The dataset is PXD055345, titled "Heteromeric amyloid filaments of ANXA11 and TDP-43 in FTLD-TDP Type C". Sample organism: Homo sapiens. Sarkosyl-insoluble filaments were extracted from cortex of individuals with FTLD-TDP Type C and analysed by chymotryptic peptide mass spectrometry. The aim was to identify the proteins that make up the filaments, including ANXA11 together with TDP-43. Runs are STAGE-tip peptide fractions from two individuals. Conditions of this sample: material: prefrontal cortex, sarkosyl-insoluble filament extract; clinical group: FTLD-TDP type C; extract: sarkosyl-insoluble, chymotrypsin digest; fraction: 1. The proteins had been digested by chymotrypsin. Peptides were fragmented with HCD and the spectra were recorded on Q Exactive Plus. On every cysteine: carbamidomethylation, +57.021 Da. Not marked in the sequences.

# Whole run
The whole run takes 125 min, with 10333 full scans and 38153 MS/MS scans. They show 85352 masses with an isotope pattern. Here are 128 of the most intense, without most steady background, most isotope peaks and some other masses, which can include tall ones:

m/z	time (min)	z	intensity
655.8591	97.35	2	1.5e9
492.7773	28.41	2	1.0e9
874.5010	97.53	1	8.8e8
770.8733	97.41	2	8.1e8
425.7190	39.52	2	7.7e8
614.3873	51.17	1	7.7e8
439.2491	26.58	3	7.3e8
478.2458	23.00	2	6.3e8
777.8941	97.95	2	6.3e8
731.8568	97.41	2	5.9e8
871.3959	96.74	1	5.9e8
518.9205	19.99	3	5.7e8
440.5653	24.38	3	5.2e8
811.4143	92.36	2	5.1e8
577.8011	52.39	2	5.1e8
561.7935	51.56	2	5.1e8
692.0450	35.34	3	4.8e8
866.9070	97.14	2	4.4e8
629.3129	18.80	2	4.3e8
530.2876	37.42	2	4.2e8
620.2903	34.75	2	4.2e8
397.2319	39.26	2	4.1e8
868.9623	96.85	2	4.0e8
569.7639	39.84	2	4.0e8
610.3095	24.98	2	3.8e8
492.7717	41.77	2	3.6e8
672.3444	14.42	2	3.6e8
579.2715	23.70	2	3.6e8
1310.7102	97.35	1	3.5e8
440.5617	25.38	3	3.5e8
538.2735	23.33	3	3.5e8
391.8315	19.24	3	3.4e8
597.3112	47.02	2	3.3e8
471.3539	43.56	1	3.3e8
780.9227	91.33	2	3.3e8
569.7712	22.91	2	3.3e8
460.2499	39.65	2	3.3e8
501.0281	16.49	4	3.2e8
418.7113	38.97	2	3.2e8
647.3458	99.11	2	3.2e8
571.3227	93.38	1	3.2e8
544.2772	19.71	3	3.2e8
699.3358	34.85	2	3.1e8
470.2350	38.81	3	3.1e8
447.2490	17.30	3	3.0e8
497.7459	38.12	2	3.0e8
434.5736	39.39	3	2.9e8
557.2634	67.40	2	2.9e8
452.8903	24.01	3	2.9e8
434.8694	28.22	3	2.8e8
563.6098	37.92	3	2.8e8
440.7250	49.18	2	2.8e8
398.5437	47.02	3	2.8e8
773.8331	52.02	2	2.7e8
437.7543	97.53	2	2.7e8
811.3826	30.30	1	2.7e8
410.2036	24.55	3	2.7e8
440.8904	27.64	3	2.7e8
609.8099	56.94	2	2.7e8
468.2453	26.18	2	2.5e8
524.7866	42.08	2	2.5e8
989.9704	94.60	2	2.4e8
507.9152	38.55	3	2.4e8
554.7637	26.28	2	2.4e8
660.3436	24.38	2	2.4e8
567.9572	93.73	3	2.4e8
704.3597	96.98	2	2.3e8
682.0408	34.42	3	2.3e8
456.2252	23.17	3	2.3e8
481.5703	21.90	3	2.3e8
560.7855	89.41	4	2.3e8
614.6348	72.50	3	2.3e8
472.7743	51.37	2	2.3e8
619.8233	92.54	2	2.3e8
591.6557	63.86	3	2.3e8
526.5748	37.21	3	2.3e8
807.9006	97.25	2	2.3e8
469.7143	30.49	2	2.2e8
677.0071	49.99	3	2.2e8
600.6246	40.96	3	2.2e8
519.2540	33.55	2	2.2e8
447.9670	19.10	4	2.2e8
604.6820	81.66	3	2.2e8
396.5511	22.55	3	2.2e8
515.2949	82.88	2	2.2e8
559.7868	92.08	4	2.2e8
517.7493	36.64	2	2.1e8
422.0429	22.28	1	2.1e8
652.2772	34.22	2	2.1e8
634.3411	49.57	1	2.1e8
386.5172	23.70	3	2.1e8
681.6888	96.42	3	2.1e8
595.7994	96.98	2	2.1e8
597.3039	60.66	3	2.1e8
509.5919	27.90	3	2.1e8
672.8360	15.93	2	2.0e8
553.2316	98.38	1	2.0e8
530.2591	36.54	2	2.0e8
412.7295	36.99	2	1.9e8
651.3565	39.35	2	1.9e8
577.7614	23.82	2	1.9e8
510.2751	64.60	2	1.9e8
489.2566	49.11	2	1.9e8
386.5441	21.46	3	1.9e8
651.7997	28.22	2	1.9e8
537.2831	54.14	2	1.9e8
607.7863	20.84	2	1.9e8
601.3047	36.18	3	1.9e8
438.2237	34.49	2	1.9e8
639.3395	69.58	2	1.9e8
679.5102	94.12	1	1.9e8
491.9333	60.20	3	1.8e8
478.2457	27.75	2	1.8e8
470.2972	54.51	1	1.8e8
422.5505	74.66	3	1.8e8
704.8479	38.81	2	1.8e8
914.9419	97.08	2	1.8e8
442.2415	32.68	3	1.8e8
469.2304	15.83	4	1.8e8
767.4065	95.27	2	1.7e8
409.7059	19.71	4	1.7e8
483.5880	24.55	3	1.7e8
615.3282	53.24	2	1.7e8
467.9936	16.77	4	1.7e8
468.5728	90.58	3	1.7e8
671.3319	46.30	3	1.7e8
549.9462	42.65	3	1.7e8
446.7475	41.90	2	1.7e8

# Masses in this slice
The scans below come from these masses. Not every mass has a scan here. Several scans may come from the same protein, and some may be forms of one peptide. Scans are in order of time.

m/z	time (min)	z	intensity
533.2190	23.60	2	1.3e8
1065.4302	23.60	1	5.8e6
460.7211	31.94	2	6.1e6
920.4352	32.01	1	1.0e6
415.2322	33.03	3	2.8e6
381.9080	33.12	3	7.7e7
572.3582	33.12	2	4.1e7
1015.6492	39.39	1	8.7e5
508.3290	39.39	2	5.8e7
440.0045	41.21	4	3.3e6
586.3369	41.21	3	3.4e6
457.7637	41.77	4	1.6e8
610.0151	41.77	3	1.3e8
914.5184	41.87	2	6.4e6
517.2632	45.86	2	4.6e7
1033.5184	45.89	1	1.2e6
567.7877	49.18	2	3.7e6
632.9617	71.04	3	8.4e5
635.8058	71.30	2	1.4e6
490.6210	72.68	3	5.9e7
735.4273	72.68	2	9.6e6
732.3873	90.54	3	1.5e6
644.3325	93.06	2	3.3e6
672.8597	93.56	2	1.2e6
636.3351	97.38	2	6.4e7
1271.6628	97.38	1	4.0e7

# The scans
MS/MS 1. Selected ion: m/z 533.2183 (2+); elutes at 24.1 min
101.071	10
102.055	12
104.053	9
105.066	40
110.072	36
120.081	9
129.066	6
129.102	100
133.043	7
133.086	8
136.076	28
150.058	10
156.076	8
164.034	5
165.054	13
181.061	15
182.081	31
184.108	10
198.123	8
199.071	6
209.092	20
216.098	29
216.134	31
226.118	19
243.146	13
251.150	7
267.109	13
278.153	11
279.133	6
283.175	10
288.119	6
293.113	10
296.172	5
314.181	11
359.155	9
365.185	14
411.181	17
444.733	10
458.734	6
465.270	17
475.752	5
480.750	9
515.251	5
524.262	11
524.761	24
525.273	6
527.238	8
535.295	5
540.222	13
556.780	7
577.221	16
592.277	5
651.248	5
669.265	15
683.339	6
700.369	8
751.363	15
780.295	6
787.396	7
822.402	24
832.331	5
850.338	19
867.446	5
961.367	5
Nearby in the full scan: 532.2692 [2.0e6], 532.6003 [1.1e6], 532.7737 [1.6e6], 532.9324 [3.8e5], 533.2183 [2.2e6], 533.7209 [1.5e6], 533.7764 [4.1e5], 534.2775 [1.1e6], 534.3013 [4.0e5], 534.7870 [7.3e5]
Ion assignments:
Imm-Q 101.07
Imm-E 102.06
Imm-H 110.07
Imm-C(cam) 133.04
Imm-Y 136.08
y(1)+ 182.08
b(2)-NH3+ 199.07
b(2)+ 216.10
y(2)-H2O+ 293.11
CLH internal 411.18
CLHE internal 540.22
y(4)+ 577.22
y(6)-H2O+ 832.33
y(6)+ 850.34
y(7)-NH3+ 961.37
Candidate: SQCLHEEY (0.85)
From: Very-long-chain 3-oxoacyl-CoA reductase (HSD17B12, Q53GQ0)

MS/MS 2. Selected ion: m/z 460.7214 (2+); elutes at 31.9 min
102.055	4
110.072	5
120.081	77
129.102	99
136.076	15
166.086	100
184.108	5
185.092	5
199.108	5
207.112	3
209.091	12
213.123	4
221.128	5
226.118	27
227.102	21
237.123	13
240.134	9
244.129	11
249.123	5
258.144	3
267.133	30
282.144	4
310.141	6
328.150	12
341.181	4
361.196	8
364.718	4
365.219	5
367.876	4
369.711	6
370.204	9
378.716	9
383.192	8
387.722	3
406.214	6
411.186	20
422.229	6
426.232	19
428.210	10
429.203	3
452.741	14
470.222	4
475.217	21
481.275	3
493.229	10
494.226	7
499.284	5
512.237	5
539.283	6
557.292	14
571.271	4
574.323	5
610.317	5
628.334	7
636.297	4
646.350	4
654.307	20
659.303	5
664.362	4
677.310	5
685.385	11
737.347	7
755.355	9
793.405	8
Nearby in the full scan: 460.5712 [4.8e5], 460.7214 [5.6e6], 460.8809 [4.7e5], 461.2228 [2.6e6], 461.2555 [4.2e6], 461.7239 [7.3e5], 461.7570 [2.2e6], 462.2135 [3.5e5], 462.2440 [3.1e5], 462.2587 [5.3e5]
Ion assignments:
Imm-E 102.06
Imm-F 120.08
y(1)+ 166.09
PS internal 185.09
b(2)-H2O+ 226.12
b(2)-NH3+ 227.10
b(2)+ 244.13
y(2)-H2O+ 249.12
y(2)+ 267.13
PSP internal 282.14
PET-H2O internal 310.14
PET internal 328.15
b(3)+ 341.18
b(4)-NH3+ 411.19
b(4)+ 428.21
y(4)-H2O+ 475.22
y(4)+ 493.23
PSPET internal 512.24
b(6)-H2O+ 636.30
b(6)+ 654.31
y(6)-H2O+ 659.30
y(6)+ 677.31
b(7)-H2O+ 737.35
b(7)+ 755.36
Candidate: DKPSPETF (0.99)
From: Very-long-chain 3-oxoacyl-CoA reductase (HSD17B12, Q53GQ0)
Apparently also in the isolation window: KEEGLKAF [z=2] - y(2)+ 237.12, b(2)+ 258.14, y(3)+ 365.22, b(5)+ 557.29, y(6)+ 664.36, b(6)+ 685.39, y(7)+ 793.41

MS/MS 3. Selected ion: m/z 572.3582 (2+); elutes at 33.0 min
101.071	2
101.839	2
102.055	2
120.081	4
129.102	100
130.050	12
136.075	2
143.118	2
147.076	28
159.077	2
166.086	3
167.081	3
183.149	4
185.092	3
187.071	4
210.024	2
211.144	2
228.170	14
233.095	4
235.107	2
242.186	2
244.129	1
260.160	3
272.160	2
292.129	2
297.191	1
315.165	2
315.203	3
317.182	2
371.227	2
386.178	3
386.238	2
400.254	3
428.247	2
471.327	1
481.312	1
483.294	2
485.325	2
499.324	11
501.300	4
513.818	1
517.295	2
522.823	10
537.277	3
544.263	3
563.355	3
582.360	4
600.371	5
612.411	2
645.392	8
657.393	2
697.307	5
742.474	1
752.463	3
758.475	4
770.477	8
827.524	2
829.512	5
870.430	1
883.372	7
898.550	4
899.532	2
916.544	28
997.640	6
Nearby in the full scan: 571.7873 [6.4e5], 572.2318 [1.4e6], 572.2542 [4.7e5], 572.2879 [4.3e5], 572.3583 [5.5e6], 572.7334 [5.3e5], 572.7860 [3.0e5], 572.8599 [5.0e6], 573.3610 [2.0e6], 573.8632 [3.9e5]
Ion assignments:
Imm-Q 101.07
y(1)-NH3+ 130.05
y(1)+ 147.08
SA internal 159.08
b(2)-NH3+ 211.14
b(2)+ 228.17
IK internal 242.19
y(2)+ 260.16
SAI internal 272.16
b(3)-H2O+ 297.19
b(3)+ 315.20
y(3)+ 317.18
y(7)-NH3++ 371.23
b(4)+ 386.24
KSAI internal 400.25
a(5)+ 471.33
b(5)-H2O+ 481.31
b(5)+ 499.32
y(10)-H2O++ 513.82
y(5)+ 517.30
y(10)++ 522.82
parent-H2O++ 563.36
y(6)+ 645.39
y(7)+ 758.48
y(8)+ 829.51
y(9)+ 916.54
b(10)+ 997.64
Candidate: VKSAIKTVGLQ (0.99)
From: Very-long-chain 3-oxoacyl-CoA reductase (HSD17B12, Q53GQ0)

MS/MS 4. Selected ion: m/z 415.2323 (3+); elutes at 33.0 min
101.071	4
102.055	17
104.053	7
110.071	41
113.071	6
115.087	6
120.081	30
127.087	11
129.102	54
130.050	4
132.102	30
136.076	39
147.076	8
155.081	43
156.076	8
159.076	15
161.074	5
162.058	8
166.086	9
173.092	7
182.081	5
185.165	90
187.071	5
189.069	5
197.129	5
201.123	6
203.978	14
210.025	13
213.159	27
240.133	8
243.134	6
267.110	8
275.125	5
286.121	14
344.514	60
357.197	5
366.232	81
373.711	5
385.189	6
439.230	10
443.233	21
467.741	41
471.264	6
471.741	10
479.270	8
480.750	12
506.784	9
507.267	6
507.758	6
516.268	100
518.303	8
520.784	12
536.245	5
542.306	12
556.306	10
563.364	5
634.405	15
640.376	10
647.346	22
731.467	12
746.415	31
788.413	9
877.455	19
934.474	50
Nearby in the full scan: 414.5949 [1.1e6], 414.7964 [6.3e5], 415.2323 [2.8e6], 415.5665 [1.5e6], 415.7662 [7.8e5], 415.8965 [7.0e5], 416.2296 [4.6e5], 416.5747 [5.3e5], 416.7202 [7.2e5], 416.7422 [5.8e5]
Ion assignments:
Imm-E 102.06
Imm-M 104.05
y(2)+ 147.08
y(4)-NH3++ 173.09
a(2)+ 185.17
b(2)+ 213.16
PGM internal 286.12
y(10)+++ 344.51
y(7)++ 373.71
PGMV internal 385.19
y(8)++ 439.23
y(9)++ 467.74
y(10)-H2O++ 507.27
y(10)-NH3++ 507.76
y(10)++ 516.27
y(5)+ 518.30
y(6)+ 647.35
y(7)+ 746.42
y(8)+ 877.46
y(9)+ 934.47
Candidate: VLPGMVERSKGA (0.99)
From: Very-long-chain 3-oxoacyl-CoA reductase (HSD17B12, Q53GQ0)

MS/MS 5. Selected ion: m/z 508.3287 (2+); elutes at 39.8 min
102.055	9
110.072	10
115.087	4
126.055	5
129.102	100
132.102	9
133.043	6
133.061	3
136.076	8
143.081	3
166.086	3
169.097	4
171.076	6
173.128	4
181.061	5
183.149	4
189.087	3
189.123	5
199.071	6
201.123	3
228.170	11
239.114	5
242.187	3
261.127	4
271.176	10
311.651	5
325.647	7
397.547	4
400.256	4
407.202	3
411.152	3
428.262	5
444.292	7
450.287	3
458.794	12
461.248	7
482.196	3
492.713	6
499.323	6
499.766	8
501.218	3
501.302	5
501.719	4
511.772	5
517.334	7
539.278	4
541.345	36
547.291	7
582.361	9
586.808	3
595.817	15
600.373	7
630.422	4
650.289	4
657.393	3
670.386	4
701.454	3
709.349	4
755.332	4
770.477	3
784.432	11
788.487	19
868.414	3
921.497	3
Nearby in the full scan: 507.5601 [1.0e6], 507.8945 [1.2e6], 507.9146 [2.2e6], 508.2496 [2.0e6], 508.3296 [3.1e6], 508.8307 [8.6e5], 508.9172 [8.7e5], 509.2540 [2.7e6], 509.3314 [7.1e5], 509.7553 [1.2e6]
Compared with scan 3, the neutral mass is about 128.06 Da lighter. Shared peaks include scan 3's b(2)+ and b(5)+. Shifted by that mass: that scan's y(2)+ to 132.10 (y(1)+ here), y(3)+ to 189.12 (y(2)+ here), y(6)+ to 517.33 (y(5)+ here), y(7)+ to 630.42 (y(6)+ here), y(8)+ to 701.45 (y(7)+ here).
Ion assignments:
y(1)+ 132.10
y(2)+ 189.12
b(2)+ 228.17
y(9)++ 458.79
b(5)+ 499.32
y(5)+ 517.33
y(6)+ 630.42
y(7)+ 701.45
y(8)-H2O+ 770.48
y(8)+ 788.49
Candidate: VKSAIKTVGL (0.98)
From: Very-long-chain 3-oxoacyl-CoA reductase (HSD17B12, Q53GQ0)

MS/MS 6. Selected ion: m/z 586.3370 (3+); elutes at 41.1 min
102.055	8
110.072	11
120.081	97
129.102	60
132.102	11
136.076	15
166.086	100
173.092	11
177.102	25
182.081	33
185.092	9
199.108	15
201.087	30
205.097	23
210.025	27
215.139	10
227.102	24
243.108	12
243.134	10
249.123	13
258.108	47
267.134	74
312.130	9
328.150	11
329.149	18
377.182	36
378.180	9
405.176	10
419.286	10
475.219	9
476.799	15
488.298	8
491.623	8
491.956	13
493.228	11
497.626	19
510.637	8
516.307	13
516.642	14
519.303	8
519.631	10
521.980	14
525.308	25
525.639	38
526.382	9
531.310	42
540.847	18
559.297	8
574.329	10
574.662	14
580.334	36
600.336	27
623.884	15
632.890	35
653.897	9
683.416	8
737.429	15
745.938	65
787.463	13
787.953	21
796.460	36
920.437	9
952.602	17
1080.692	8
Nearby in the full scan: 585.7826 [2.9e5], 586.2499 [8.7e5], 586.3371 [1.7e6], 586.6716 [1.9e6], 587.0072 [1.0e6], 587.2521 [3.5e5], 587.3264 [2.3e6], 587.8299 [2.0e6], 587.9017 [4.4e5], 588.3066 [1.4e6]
Against scan 2, the neutral mass is about 836.56 Da heavier. The peaks in common include scan 2's y(1)+, y(2)+ and y(4)+. Moved by the same mass: scan 2's b(2)+ to 1080.69 (b(9)+ here).
Ion assignments:
Imm-E 102.06
Imm-F 120.08
y(1)+ 166.09
PS internal 185.09
PT internal 199.11
TL internal 215.14
PE internal 227.10
y(2)-H2O+ 249.12
y(2)+ 267.13
PET internal 328.15
b(7)++ 419.29
y(4)-H2O+ 475.22
b(8)++ 476.80
y(4)+ 493.23
b(4)+ 526.38
b(9)++ 540.85
parent-H2O+++ 580.33
b(11)-H2O++ 623.88
b(11)++ 632.89
b(13)-NH3++ 737.43
b(13)++ 745.94
b(14)-H2O++ 787.46
b(14)-NH3++ 787.95
b(14)++ 796.46
y(8)+ 920.44
b(8)+ 952.60
b(9)+ 1080.69
Candidate: KIRKPTLDKPSPETF (0.99)
From: Very-long-chain 3-oxoacyl-CoA reductase (HSD17B12, Q53GQ0)

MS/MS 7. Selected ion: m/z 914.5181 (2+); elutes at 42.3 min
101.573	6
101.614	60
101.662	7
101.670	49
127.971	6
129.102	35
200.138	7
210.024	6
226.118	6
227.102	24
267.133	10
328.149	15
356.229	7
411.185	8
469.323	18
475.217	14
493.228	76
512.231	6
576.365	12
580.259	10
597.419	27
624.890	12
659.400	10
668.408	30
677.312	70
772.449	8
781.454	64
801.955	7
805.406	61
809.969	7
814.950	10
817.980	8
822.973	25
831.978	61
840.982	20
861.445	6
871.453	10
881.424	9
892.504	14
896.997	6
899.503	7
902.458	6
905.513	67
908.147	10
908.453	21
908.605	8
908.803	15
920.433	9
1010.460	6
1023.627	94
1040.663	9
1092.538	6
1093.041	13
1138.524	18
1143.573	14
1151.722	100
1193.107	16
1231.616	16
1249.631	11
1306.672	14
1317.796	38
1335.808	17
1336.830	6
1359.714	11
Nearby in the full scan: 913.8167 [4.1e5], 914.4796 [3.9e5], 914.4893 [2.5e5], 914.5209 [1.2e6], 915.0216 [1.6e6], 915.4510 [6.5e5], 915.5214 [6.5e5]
Relative to scan 6, the neutral mass is about 71.03 Da heavier. The peaks in common include that scan's y(2)+, y(4)+ and y(8)+. Shifted by that mass, divided by the ion's charge: scan 6's b(4)+ to 597.42 (b(5)+ here), b(8)+ to 1023.63 (b(9)+ here), b(9)+ to 1151.72 (b(10)+ here), b(9)++ to 576.37 (b(10)++ here), b(11)++ to 668.41 (b(12)++ here).
Ion assignments:
b(2)+ 200.14
PE internal 227.10
y(2)+ 267.13
PET internal 328.15
PSPE internal 411.19
b(4)+ 469.32
y(4)-H2O+ 475.22
y(4)+ 493.23
PSPET internal 512.23
b(10)++ 576.37
y(5)+ 580.26
b(5)+ 597.42
b(11)++ 624.89
b(12)-H2O++ 659.40
b(12)++ 668.41
y(6)+ 677.31
b(14)-H2O++ 772.45
b(14)++ 781.45
y(7)+ 805.41
y(14)++ 814.95
b(15)-H2O++ 822.97
b(15)++ 831.98
parent-H2O++ 905.51
b(8)+ 908.61
y(8)+ 920.43
b(9)+ 1023.63
b(10)+ 1151.72
y(11)+ 1231.62
b(12)-H2O+ 1317.80
b(12)+ 1335.81
y(12)+ 1359.71
Candidate: AKIRKPTLDKPSPETF (0.99)
From: Very-long-chain 3-oxoacyl-CoA reductase (HSD17B12, Q53GQ0)

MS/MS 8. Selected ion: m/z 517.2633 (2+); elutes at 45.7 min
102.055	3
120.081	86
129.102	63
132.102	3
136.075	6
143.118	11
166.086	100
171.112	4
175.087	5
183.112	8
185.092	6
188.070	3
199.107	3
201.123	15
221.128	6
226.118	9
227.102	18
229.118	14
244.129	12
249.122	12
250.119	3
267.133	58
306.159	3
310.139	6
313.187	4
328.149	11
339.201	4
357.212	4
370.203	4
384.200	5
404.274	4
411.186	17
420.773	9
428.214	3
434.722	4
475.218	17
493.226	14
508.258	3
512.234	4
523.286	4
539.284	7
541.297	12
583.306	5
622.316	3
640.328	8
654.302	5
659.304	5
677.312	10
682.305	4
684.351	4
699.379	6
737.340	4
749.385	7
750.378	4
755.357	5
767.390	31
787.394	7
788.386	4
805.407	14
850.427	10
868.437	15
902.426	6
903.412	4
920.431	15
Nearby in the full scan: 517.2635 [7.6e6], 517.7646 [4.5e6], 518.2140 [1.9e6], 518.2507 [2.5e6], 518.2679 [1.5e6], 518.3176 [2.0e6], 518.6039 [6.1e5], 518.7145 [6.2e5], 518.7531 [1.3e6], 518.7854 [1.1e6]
Compared with scan 2, the neutral mass is about 113.08 Da heavier. The peaks in common include scan 2's y(1)+, y(2)+, y(4)+ and y(6)+. Moved by the same mass: that scan's b(2)+ to 357.21 (b(3)+ here), b(4)+ to 541.30 (b(5)+ here), b(6)+ to 767.39 (b(7)+ here), b(7)+ to 868.44 (b(8)+ here).
Ion assignments:
Imm-E 102.06
Imm-F 120.08
y(1)+ 166.09
PS internal 185.09
PE-CO internal 199.11
a(2)+ 201.12
PE internal 227.10
b(2)+ 229.12
DK internal 244.13
y(2)-H2O+ 249.12
y(2)+ 267.13
PET-H2O internal 310.14
KPS internal 313.19
PET internal 328.15
b(3)-H2O+ 339.20
b(3)+ 357.21
b(7)++ 384.20
PSPE internal 411.19
DKPS internal 428.21
b(8)++ 434.72
y(4)-H2O+ 475.22
y(4)+ 493.23
parent-H2O++ 508.26
PSPET internal 512.23
b(5)-H2O+ 523.29
b(5)+ 541.30
y(6)-H2O+ 659.30
y(6)+ 677.31
b(7)-H2O+ 749.39
b(7)+ 767.39
y(7)-H2O+ 787.39
y(7)-NH3+ 788.39
y(7)+ 805.41
b(8)-H2O+ 850.43
b(8)+ 868.44
y(8)-H2O+ 902.43
y(8)-NH3+ 903.41
y(8)+ 920.43
Candidate: LDKPSPETF (0.99)
From: Very-long-chain 3-oxoacyl-CoA reductase (HSD17B12, Q53GQ0)

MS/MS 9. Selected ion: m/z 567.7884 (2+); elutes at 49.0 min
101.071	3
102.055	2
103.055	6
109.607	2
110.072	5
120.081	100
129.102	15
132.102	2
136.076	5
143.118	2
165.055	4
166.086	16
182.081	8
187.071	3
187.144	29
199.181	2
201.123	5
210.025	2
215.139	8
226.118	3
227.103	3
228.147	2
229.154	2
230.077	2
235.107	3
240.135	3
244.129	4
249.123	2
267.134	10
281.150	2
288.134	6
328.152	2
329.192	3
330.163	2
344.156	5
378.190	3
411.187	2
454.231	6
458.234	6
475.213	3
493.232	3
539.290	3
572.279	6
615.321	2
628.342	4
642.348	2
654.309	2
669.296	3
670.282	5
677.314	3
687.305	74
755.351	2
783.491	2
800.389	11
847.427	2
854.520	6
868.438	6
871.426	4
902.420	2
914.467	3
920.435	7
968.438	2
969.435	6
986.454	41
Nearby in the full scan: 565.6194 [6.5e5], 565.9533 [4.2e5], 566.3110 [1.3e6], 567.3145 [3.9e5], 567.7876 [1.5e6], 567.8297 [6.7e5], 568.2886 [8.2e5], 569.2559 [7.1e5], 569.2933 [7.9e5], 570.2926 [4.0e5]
Relative to scan 8, this peptide measures about 101.05 Da heavier. The peaks in common include scan 8's y(1)+, y(2)+, y(4)+, y(6)+ and y(8)+. Moved by the same mass: scan 8's b(2)+ to 330.16 (b(3)+ here), b(5)+ to 642.35 (b(6)+ here), b(7)+ to 868.44 (b(8)+ here).
Ion assignments:
Imm-E 102.06
Imm-F 120.08
y(1)+ 166.09
a(2)+ 187.14
b(2)+ 215.14
y(2)-H2O+ 249.12
y(2)+ 267.13
PET internal 328.15
b(3)+ 330.16
PSPE internal 411.19
y(4)-H2O+ 475.21
y(4)+ 493.23
b(6)+ 642.35
y(6)+ 677.31
b(8)+ 868.44
y(8)-H2O+ 902.42
y(8)+ 920.44
Candidate: TLDKPSPETF (0.99)
From: Very-long-chain 3-oxoacyl-CoA reductase (HSD17B12, Q53GQ0)

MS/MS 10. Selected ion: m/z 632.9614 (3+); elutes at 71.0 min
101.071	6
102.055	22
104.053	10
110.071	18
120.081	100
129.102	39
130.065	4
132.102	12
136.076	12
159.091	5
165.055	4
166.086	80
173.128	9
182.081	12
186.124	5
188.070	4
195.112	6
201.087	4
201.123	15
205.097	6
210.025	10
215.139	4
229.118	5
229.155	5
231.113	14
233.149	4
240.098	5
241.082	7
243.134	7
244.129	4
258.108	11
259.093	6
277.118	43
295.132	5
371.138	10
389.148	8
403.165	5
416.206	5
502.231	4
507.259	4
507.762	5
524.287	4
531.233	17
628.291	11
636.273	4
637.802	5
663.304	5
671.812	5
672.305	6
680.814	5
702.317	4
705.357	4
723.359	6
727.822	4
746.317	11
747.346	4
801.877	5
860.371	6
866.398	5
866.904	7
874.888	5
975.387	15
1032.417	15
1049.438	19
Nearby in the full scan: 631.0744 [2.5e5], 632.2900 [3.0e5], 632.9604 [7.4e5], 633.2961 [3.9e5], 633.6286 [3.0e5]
Ion assignments:
Imm-Q 101.07
Imm-E 102.06
Imm-M 104.05
Imm-F 120.08
y(1)+ 166.09
LS-CO internal 173.13
GK internal 186.12
LS internal 201.12
LE-CO internal 215.14
EE-H2O internal 241.08
LE internal 243.13
EE internal 259.09
y(2)-H2O+ 277.12
y(2)+ 295.13
b(3)+ 416.21
b(4)+ 531.23
b(11)-H2O++ 628.29
b(12)-H2O++ 671.81
b(12)-NH3++ 672.31
b(12)++ 680.81
b(6)+ 746.32
b(14)++ 801.88
b(7)+ 860.37
b(15)++ 866.40
b(15)++ iso1 866.90
b(8)+ 975.39
b(9)+ 1032.42
Candidate: RQMDTNNDGKLSLEEF (0.99)
From: Neuron-specific calcium-binding protein hippocalcin (HPCA, P84074) (or a close relative)

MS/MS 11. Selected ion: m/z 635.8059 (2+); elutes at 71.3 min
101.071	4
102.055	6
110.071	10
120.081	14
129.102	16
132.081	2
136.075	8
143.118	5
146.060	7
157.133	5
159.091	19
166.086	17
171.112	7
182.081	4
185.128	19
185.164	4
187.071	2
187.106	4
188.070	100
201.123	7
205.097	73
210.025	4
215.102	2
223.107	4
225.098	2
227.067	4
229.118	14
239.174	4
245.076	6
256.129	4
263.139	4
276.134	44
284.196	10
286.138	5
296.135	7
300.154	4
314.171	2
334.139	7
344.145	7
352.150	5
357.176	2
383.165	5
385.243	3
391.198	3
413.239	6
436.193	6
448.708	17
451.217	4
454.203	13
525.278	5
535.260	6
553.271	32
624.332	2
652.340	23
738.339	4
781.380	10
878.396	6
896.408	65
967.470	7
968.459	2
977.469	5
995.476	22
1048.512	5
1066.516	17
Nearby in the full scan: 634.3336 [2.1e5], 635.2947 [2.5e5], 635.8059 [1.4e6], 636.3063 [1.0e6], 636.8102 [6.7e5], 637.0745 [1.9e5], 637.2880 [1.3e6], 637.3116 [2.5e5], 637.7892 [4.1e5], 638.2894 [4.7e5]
Ion assignments:
Imm-E 102.06
Imm-H 110.07
AV-CO internal 143.12
Imm-W 159.09
AV internal 171.11
DV-CO internal 187.11
VE-CO internal 201.12
y(1)+ 205.10
DV internal 215.10
HS internal 225.10
ED-H2O internal 227.07
VE internal 229.12
ED internal 245.08
y(2)+ 276.13
DVA internal 286.14
b(3)+ 296.14
VED internal 344.15
b(4)+ 383.17
b(8)++ 391.20
b(5)-H2O+ 436.19
b(9)++ 448.71
b(5)+ 454.20
a(6)+ 525.28
b(6)-H2O+ 535.26
b(6)+ 553.27
b(7)+ 652.34
b(8)+ 781.38
b(9)-H2O+ 878.40
b(9)+ 896.41
b(10)-H2O+ 977.47
b(10)+ 995.48
b(11)-H2O+ 1048.51
b(11)+ 1066.52
Candidate: TGHSAVVEDVAW (0.99)
From: Histone-binding protein RBBP7 (RBBP7, Q16576)

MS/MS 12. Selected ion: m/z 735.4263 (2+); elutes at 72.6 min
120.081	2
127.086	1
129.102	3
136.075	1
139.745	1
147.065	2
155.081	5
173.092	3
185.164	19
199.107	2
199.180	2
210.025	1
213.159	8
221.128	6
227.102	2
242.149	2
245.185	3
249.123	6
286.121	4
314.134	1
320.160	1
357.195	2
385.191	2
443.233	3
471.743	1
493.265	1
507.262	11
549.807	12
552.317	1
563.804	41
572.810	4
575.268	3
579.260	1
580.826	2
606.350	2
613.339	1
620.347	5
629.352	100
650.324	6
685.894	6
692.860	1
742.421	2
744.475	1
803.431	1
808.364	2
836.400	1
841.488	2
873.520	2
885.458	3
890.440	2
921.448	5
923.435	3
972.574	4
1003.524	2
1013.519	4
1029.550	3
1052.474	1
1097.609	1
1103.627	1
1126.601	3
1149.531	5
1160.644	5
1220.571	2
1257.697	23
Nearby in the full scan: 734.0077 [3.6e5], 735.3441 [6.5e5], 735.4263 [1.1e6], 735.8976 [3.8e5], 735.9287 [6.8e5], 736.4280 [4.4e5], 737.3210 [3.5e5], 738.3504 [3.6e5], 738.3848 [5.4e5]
Relative to scan 4, the neutral mass is about 226.16 Da heavier. Shared peaks include scan 4's b(2)+. Moved by the same mass, divided by the ion's charge: scan 4's y(5)+ to 744.48 (y(7)+ here), y(6)+ to 873.52 (y(8)+ here), y(7)+ to 972.57 (y(9)+ here), y(8)+ to 1103.63 (y(10)+ here), y(8)++ to 552.32 (y(10)++ here).
Ion assignments:
PG-CO internal 127.09
PG internal 155.08
a(2)+ 185.16
b(2)+ 213.16
GAI internal 242.15
y(2)+ 245.19
PGM internal 286.12
PGMV internal 385.19
y(10)++ 552.32
y(11)++ 580.83
b(12)++ 613.34
y(12)-H2O++ 620.35
y(12)++ 629.35
y(13)++ 685.89
y(7)+ 744.48
y(8)+ 873.52
y(9)+ 972.57
b(10)+ 1097.61
y(10)+ 1103.63
y(11)+ 1160.64
y(12)+ 1257.70
Candidate: VLPGMVERSKGAIL (0.99)
From: Very-long-chain 3-oxoacyl-CoA reductase (HSD17B12, Q53GQ0)
Apparently also in the isolation window: TFAPESWPQRSY [z=2] - b(2)+ 249.12, b(3)+ 320.16, y(5)+ 650.32, y(6)+ 836.40, y(7)+ 923.44, y(8)+ 1052.47, y(9)+ 1149.53, y(10)+ 1220.57

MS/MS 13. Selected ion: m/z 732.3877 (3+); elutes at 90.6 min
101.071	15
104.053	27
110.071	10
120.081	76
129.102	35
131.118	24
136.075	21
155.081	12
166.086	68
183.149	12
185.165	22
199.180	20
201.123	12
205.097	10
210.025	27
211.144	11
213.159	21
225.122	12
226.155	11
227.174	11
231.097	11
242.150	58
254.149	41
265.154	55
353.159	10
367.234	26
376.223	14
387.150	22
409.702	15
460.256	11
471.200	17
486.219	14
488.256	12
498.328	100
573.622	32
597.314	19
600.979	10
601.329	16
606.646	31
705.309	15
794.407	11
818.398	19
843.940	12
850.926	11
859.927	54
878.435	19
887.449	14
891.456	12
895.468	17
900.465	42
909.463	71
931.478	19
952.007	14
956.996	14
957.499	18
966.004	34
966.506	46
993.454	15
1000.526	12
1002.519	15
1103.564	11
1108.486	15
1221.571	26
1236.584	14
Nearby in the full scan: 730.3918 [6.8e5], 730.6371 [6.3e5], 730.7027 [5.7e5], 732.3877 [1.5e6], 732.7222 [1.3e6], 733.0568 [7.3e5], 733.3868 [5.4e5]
Ion assignments:
Imm-Q 101.07
Imm-M 104.05
Imm-H 110.07
Imm-F 120.08
y(1)+ 166.09
VL-CO internal 185.17
II-CO internal 199.18
VL internal 213.16
II internal 227.17
y(2)+ 265.15
b(6)++ 353.16
PSSD internal 387.15
b(7)++ 409.70
b(4)+ 471.20
PSSDV internal 486.22
b(6)+ 705.31
b(7)+ 818.40
b(16)-H2O++ 850.93
b(16)++ 859.93
b(17)-H2O++ 900.47
b(17)++ 909.46
b(8)+ 931.48
b(18)-H2O++ 957.00
b(18)-NH3++ 957.50
b(18)++ 966.00
b(18)++ iso1 966.51
b(9)+ 1002.52
b(10)+ 1103.56
Candidate: MPQNPHIIATKTPSSDVLVF (0.99)
From: Histone-binding protein RBBP7 (RBBP7, Q16576)

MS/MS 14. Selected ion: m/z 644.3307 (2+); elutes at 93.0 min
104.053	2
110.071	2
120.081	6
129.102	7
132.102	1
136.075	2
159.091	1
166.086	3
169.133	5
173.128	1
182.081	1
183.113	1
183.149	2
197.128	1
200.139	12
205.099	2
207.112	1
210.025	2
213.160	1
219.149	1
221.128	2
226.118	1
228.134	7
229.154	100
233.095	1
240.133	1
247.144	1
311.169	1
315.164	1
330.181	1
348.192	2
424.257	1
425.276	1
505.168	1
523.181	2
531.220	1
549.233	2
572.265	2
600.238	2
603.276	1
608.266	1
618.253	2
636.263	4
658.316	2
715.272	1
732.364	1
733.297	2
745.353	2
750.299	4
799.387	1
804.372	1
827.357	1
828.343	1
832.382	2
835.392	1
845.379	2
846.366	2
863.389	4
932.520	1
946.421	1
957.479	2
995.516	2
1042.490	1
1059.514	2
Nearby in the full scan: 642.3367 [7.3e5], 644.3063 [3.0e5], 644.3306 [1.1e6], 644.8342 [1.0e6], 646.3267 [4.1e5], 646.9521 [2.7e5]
Ion assignments:
Imm-M 104.05
y(1)+ 132.10
PV-CO internal 169.13
PV internal 197.13
a(2)+ 200.14
b(2)+ 228.13
y(2)+ 229.15
b(3)+ 315.16
y(4)+ 425.28
b(7)+ 603.28
b(8)+ 750.30
b(9)-CH4SO+ 799.39
a(9)+ 835.39
b(9)-H2O+ 845.38
b(9)-NH3+ 846.37
b(9)+ 863.39
b(11)-CH4SO+ 995.52
b(11)-NH3+ 1042.49
b(11)+ 1059.51
Candidate: NISSGSGM[+15.9949]LPVPL (0.99)
From: Very-long-chain 3-oxoacyl-CoA reductase (HSD17B12, Q53GQ0)

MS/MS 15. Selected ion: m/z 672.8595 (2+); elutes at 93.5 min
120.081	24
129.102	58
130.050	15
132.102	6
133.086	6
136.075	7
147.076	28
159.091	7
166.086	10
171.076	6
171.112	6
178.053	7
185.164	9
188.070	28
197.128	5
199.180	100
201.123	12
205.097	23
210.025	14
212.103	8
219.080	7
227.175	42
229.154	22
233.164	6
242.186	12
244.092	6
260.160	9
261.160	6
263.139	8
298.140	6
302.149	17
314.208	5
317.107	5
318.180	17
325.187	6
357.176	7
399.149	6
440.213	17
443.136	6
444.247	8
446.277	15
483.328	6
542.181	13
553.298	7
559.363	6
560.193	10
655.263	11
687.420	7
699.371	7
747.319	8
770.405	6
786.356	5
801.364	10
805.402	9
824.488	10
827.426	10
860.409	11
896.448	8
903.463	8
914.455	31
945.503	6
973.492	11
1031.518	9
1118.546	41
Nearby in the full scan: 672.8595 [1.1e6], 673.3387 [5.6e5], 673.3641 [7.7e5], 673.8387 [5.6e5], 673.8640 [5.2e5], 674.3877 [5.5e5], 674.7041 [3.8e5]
Ion assignments:
Imm-W 159.09
a(2)+ 199.18
y(1)+ 205.10
b(2)+ 227.18
DGA internal 244.09
b(3)+ 314.21
SGGD internal 317.11
y(2)+ 318.18
DGAL internal 357.18
y(3)+ 446.28
y(4)+ 559.36
y(6)+ 687.42
b(9)+ 786.36
y(10)+ 1031.52
y(11)+ 1118.55
Candidate: LLSGGDDGALKIW (0.99)
From: Glutamate-rich WD repeat-containing protein 1 (GRWD1, Q9BQ67)

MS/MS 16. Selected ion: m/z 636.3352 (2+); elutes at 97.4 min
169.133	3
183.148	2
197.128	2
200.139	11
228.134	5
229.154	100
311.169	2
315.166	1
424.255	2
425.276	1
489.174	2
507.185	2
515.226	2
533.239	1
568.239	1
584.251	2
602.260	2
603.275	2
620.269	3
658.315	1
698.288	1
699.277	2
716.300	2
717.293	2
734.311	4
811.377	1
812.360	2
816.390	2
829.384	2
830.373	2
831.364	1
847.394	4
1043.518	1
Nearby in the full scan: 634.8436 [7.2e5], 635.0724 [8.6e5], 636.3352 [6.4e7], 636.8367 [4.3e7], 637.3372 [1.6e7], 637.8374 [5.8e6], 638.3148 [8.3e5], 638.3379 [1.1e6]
Relative to scan 14, this peptide measures about 15.99 Da lighter. Recurring here: that scan's b(2)+, b(3)+, b(7)+, y(2)+ and y(4)+. Moved by the same mass: that scan's b(8)+ to 734.31, b(9)+ to 847.39, b(11)+ to 1043.52.
Ion assignments:
PV-CO internal 169.13
PV internal 197.13
a(2)+ 200.14
b(2)+ 228.13
y(2)+ 229.15
b(3)+ 315.17
y(4)+ 425.28
b(7)+ 603.28
b(8)-H2O+ 716.30
b(8)-NH3+ 717.29
b(8)+ 734.31
b(9)-H2O+ 829.38
b(9)-NH3+ 830.37
b(9)+ 847.39
b(11)+ 1043.52
Candidate: NISSGSGMLPVPL (0.99)
From: Very-long-chain 3-oxoacyl-CoA reductase (HSD17B12, Q53GQ0)

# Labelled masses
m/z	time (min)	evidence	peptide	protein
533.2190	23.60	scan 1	SQCLHEEY	HSD17B12
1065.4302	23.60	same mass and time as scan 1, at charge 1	SQCLHEEY	HSD17B12
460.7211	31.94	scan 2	DKPSPETF	HSD17B12
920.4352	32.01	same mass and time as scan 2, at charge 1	DKPSPETF	HSD17B12
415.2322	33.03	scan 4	VLPGMVERSKGA	HSD17B12
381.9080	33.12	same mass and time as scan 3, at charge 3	VKSAIKTVGLQ	HSD17B12
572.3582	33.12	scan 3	VKSAIKTVGLQ	HSD17B12
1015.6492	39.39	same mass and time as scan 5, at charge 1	VKSAIKTVGL	HSD17B12
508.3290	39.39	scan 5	VKSAIKTVGL	HSD17B12
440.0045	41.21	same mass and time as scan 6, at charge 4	KIRKPTLDKPSPETF	HSD17B12
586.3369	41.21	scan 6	KIRKPTLDKPSPETF	HSD17B12
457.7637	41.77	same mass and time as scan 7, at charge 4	AKIRKPTLDKPSPETF	HSD17B12
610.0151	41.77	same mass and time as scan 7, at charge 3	AKIRKPTLDKPSPETF	HSD17B12
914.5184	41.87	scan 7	AKIRKPTLDKPSPETF	HSD17B12
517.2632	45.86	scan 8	LDKPSPETF	HSD17B12
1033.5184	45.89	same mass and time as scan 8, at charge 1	LDKPSPETF	HSD17B12
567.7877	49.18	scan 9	TLDKPSPETF	HSD17B12
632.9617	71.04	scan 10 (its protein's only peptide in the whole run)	RQMDTNNDGKLSLEEF	HPCA (or a close relative) (rests on one peptide)
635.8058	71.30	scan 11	TGHSAVVEDVAW	RBBP7
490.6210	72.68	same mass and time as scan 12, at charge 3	VLPGMVERSKGAIL	HSD17B12
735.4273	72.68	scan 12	VLPGMVERSKGAIL	HSD17B12
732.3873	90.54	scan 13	MPQNPHIIATKTPSSDVLVF	RBBP7
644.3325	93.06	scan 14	NISSGSGM[+15.9949]LPVPL	HSD17B12
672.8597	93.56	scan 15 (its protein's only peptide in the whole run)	LLSGGDDGALKIW	GRWD1 (rests on one peptide)
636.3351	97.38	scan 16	NISSGSGMLPVPL	HSD17B12
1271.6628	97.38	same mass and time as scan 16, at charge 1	NISSGSGMLPVPL	HSD17B12

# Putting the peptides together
- Scans 1, 2, 3, 4, 5, 6, 7, 8, 9, 12, 14 and 16: 11 peptides of Very-long-chain 3-oxoacyl-CoA reductase (HSD17B12, Q53GQ0). These scans cover residues 172-198, 213-220 and 240-266 of its 312 residues.
- Scans 11 and 13: 2 peptides of Histone-binding protein RBBP7 (RBBP7, Q16576). These scans cover residues 132-151 and 223-234 of its 425 residues.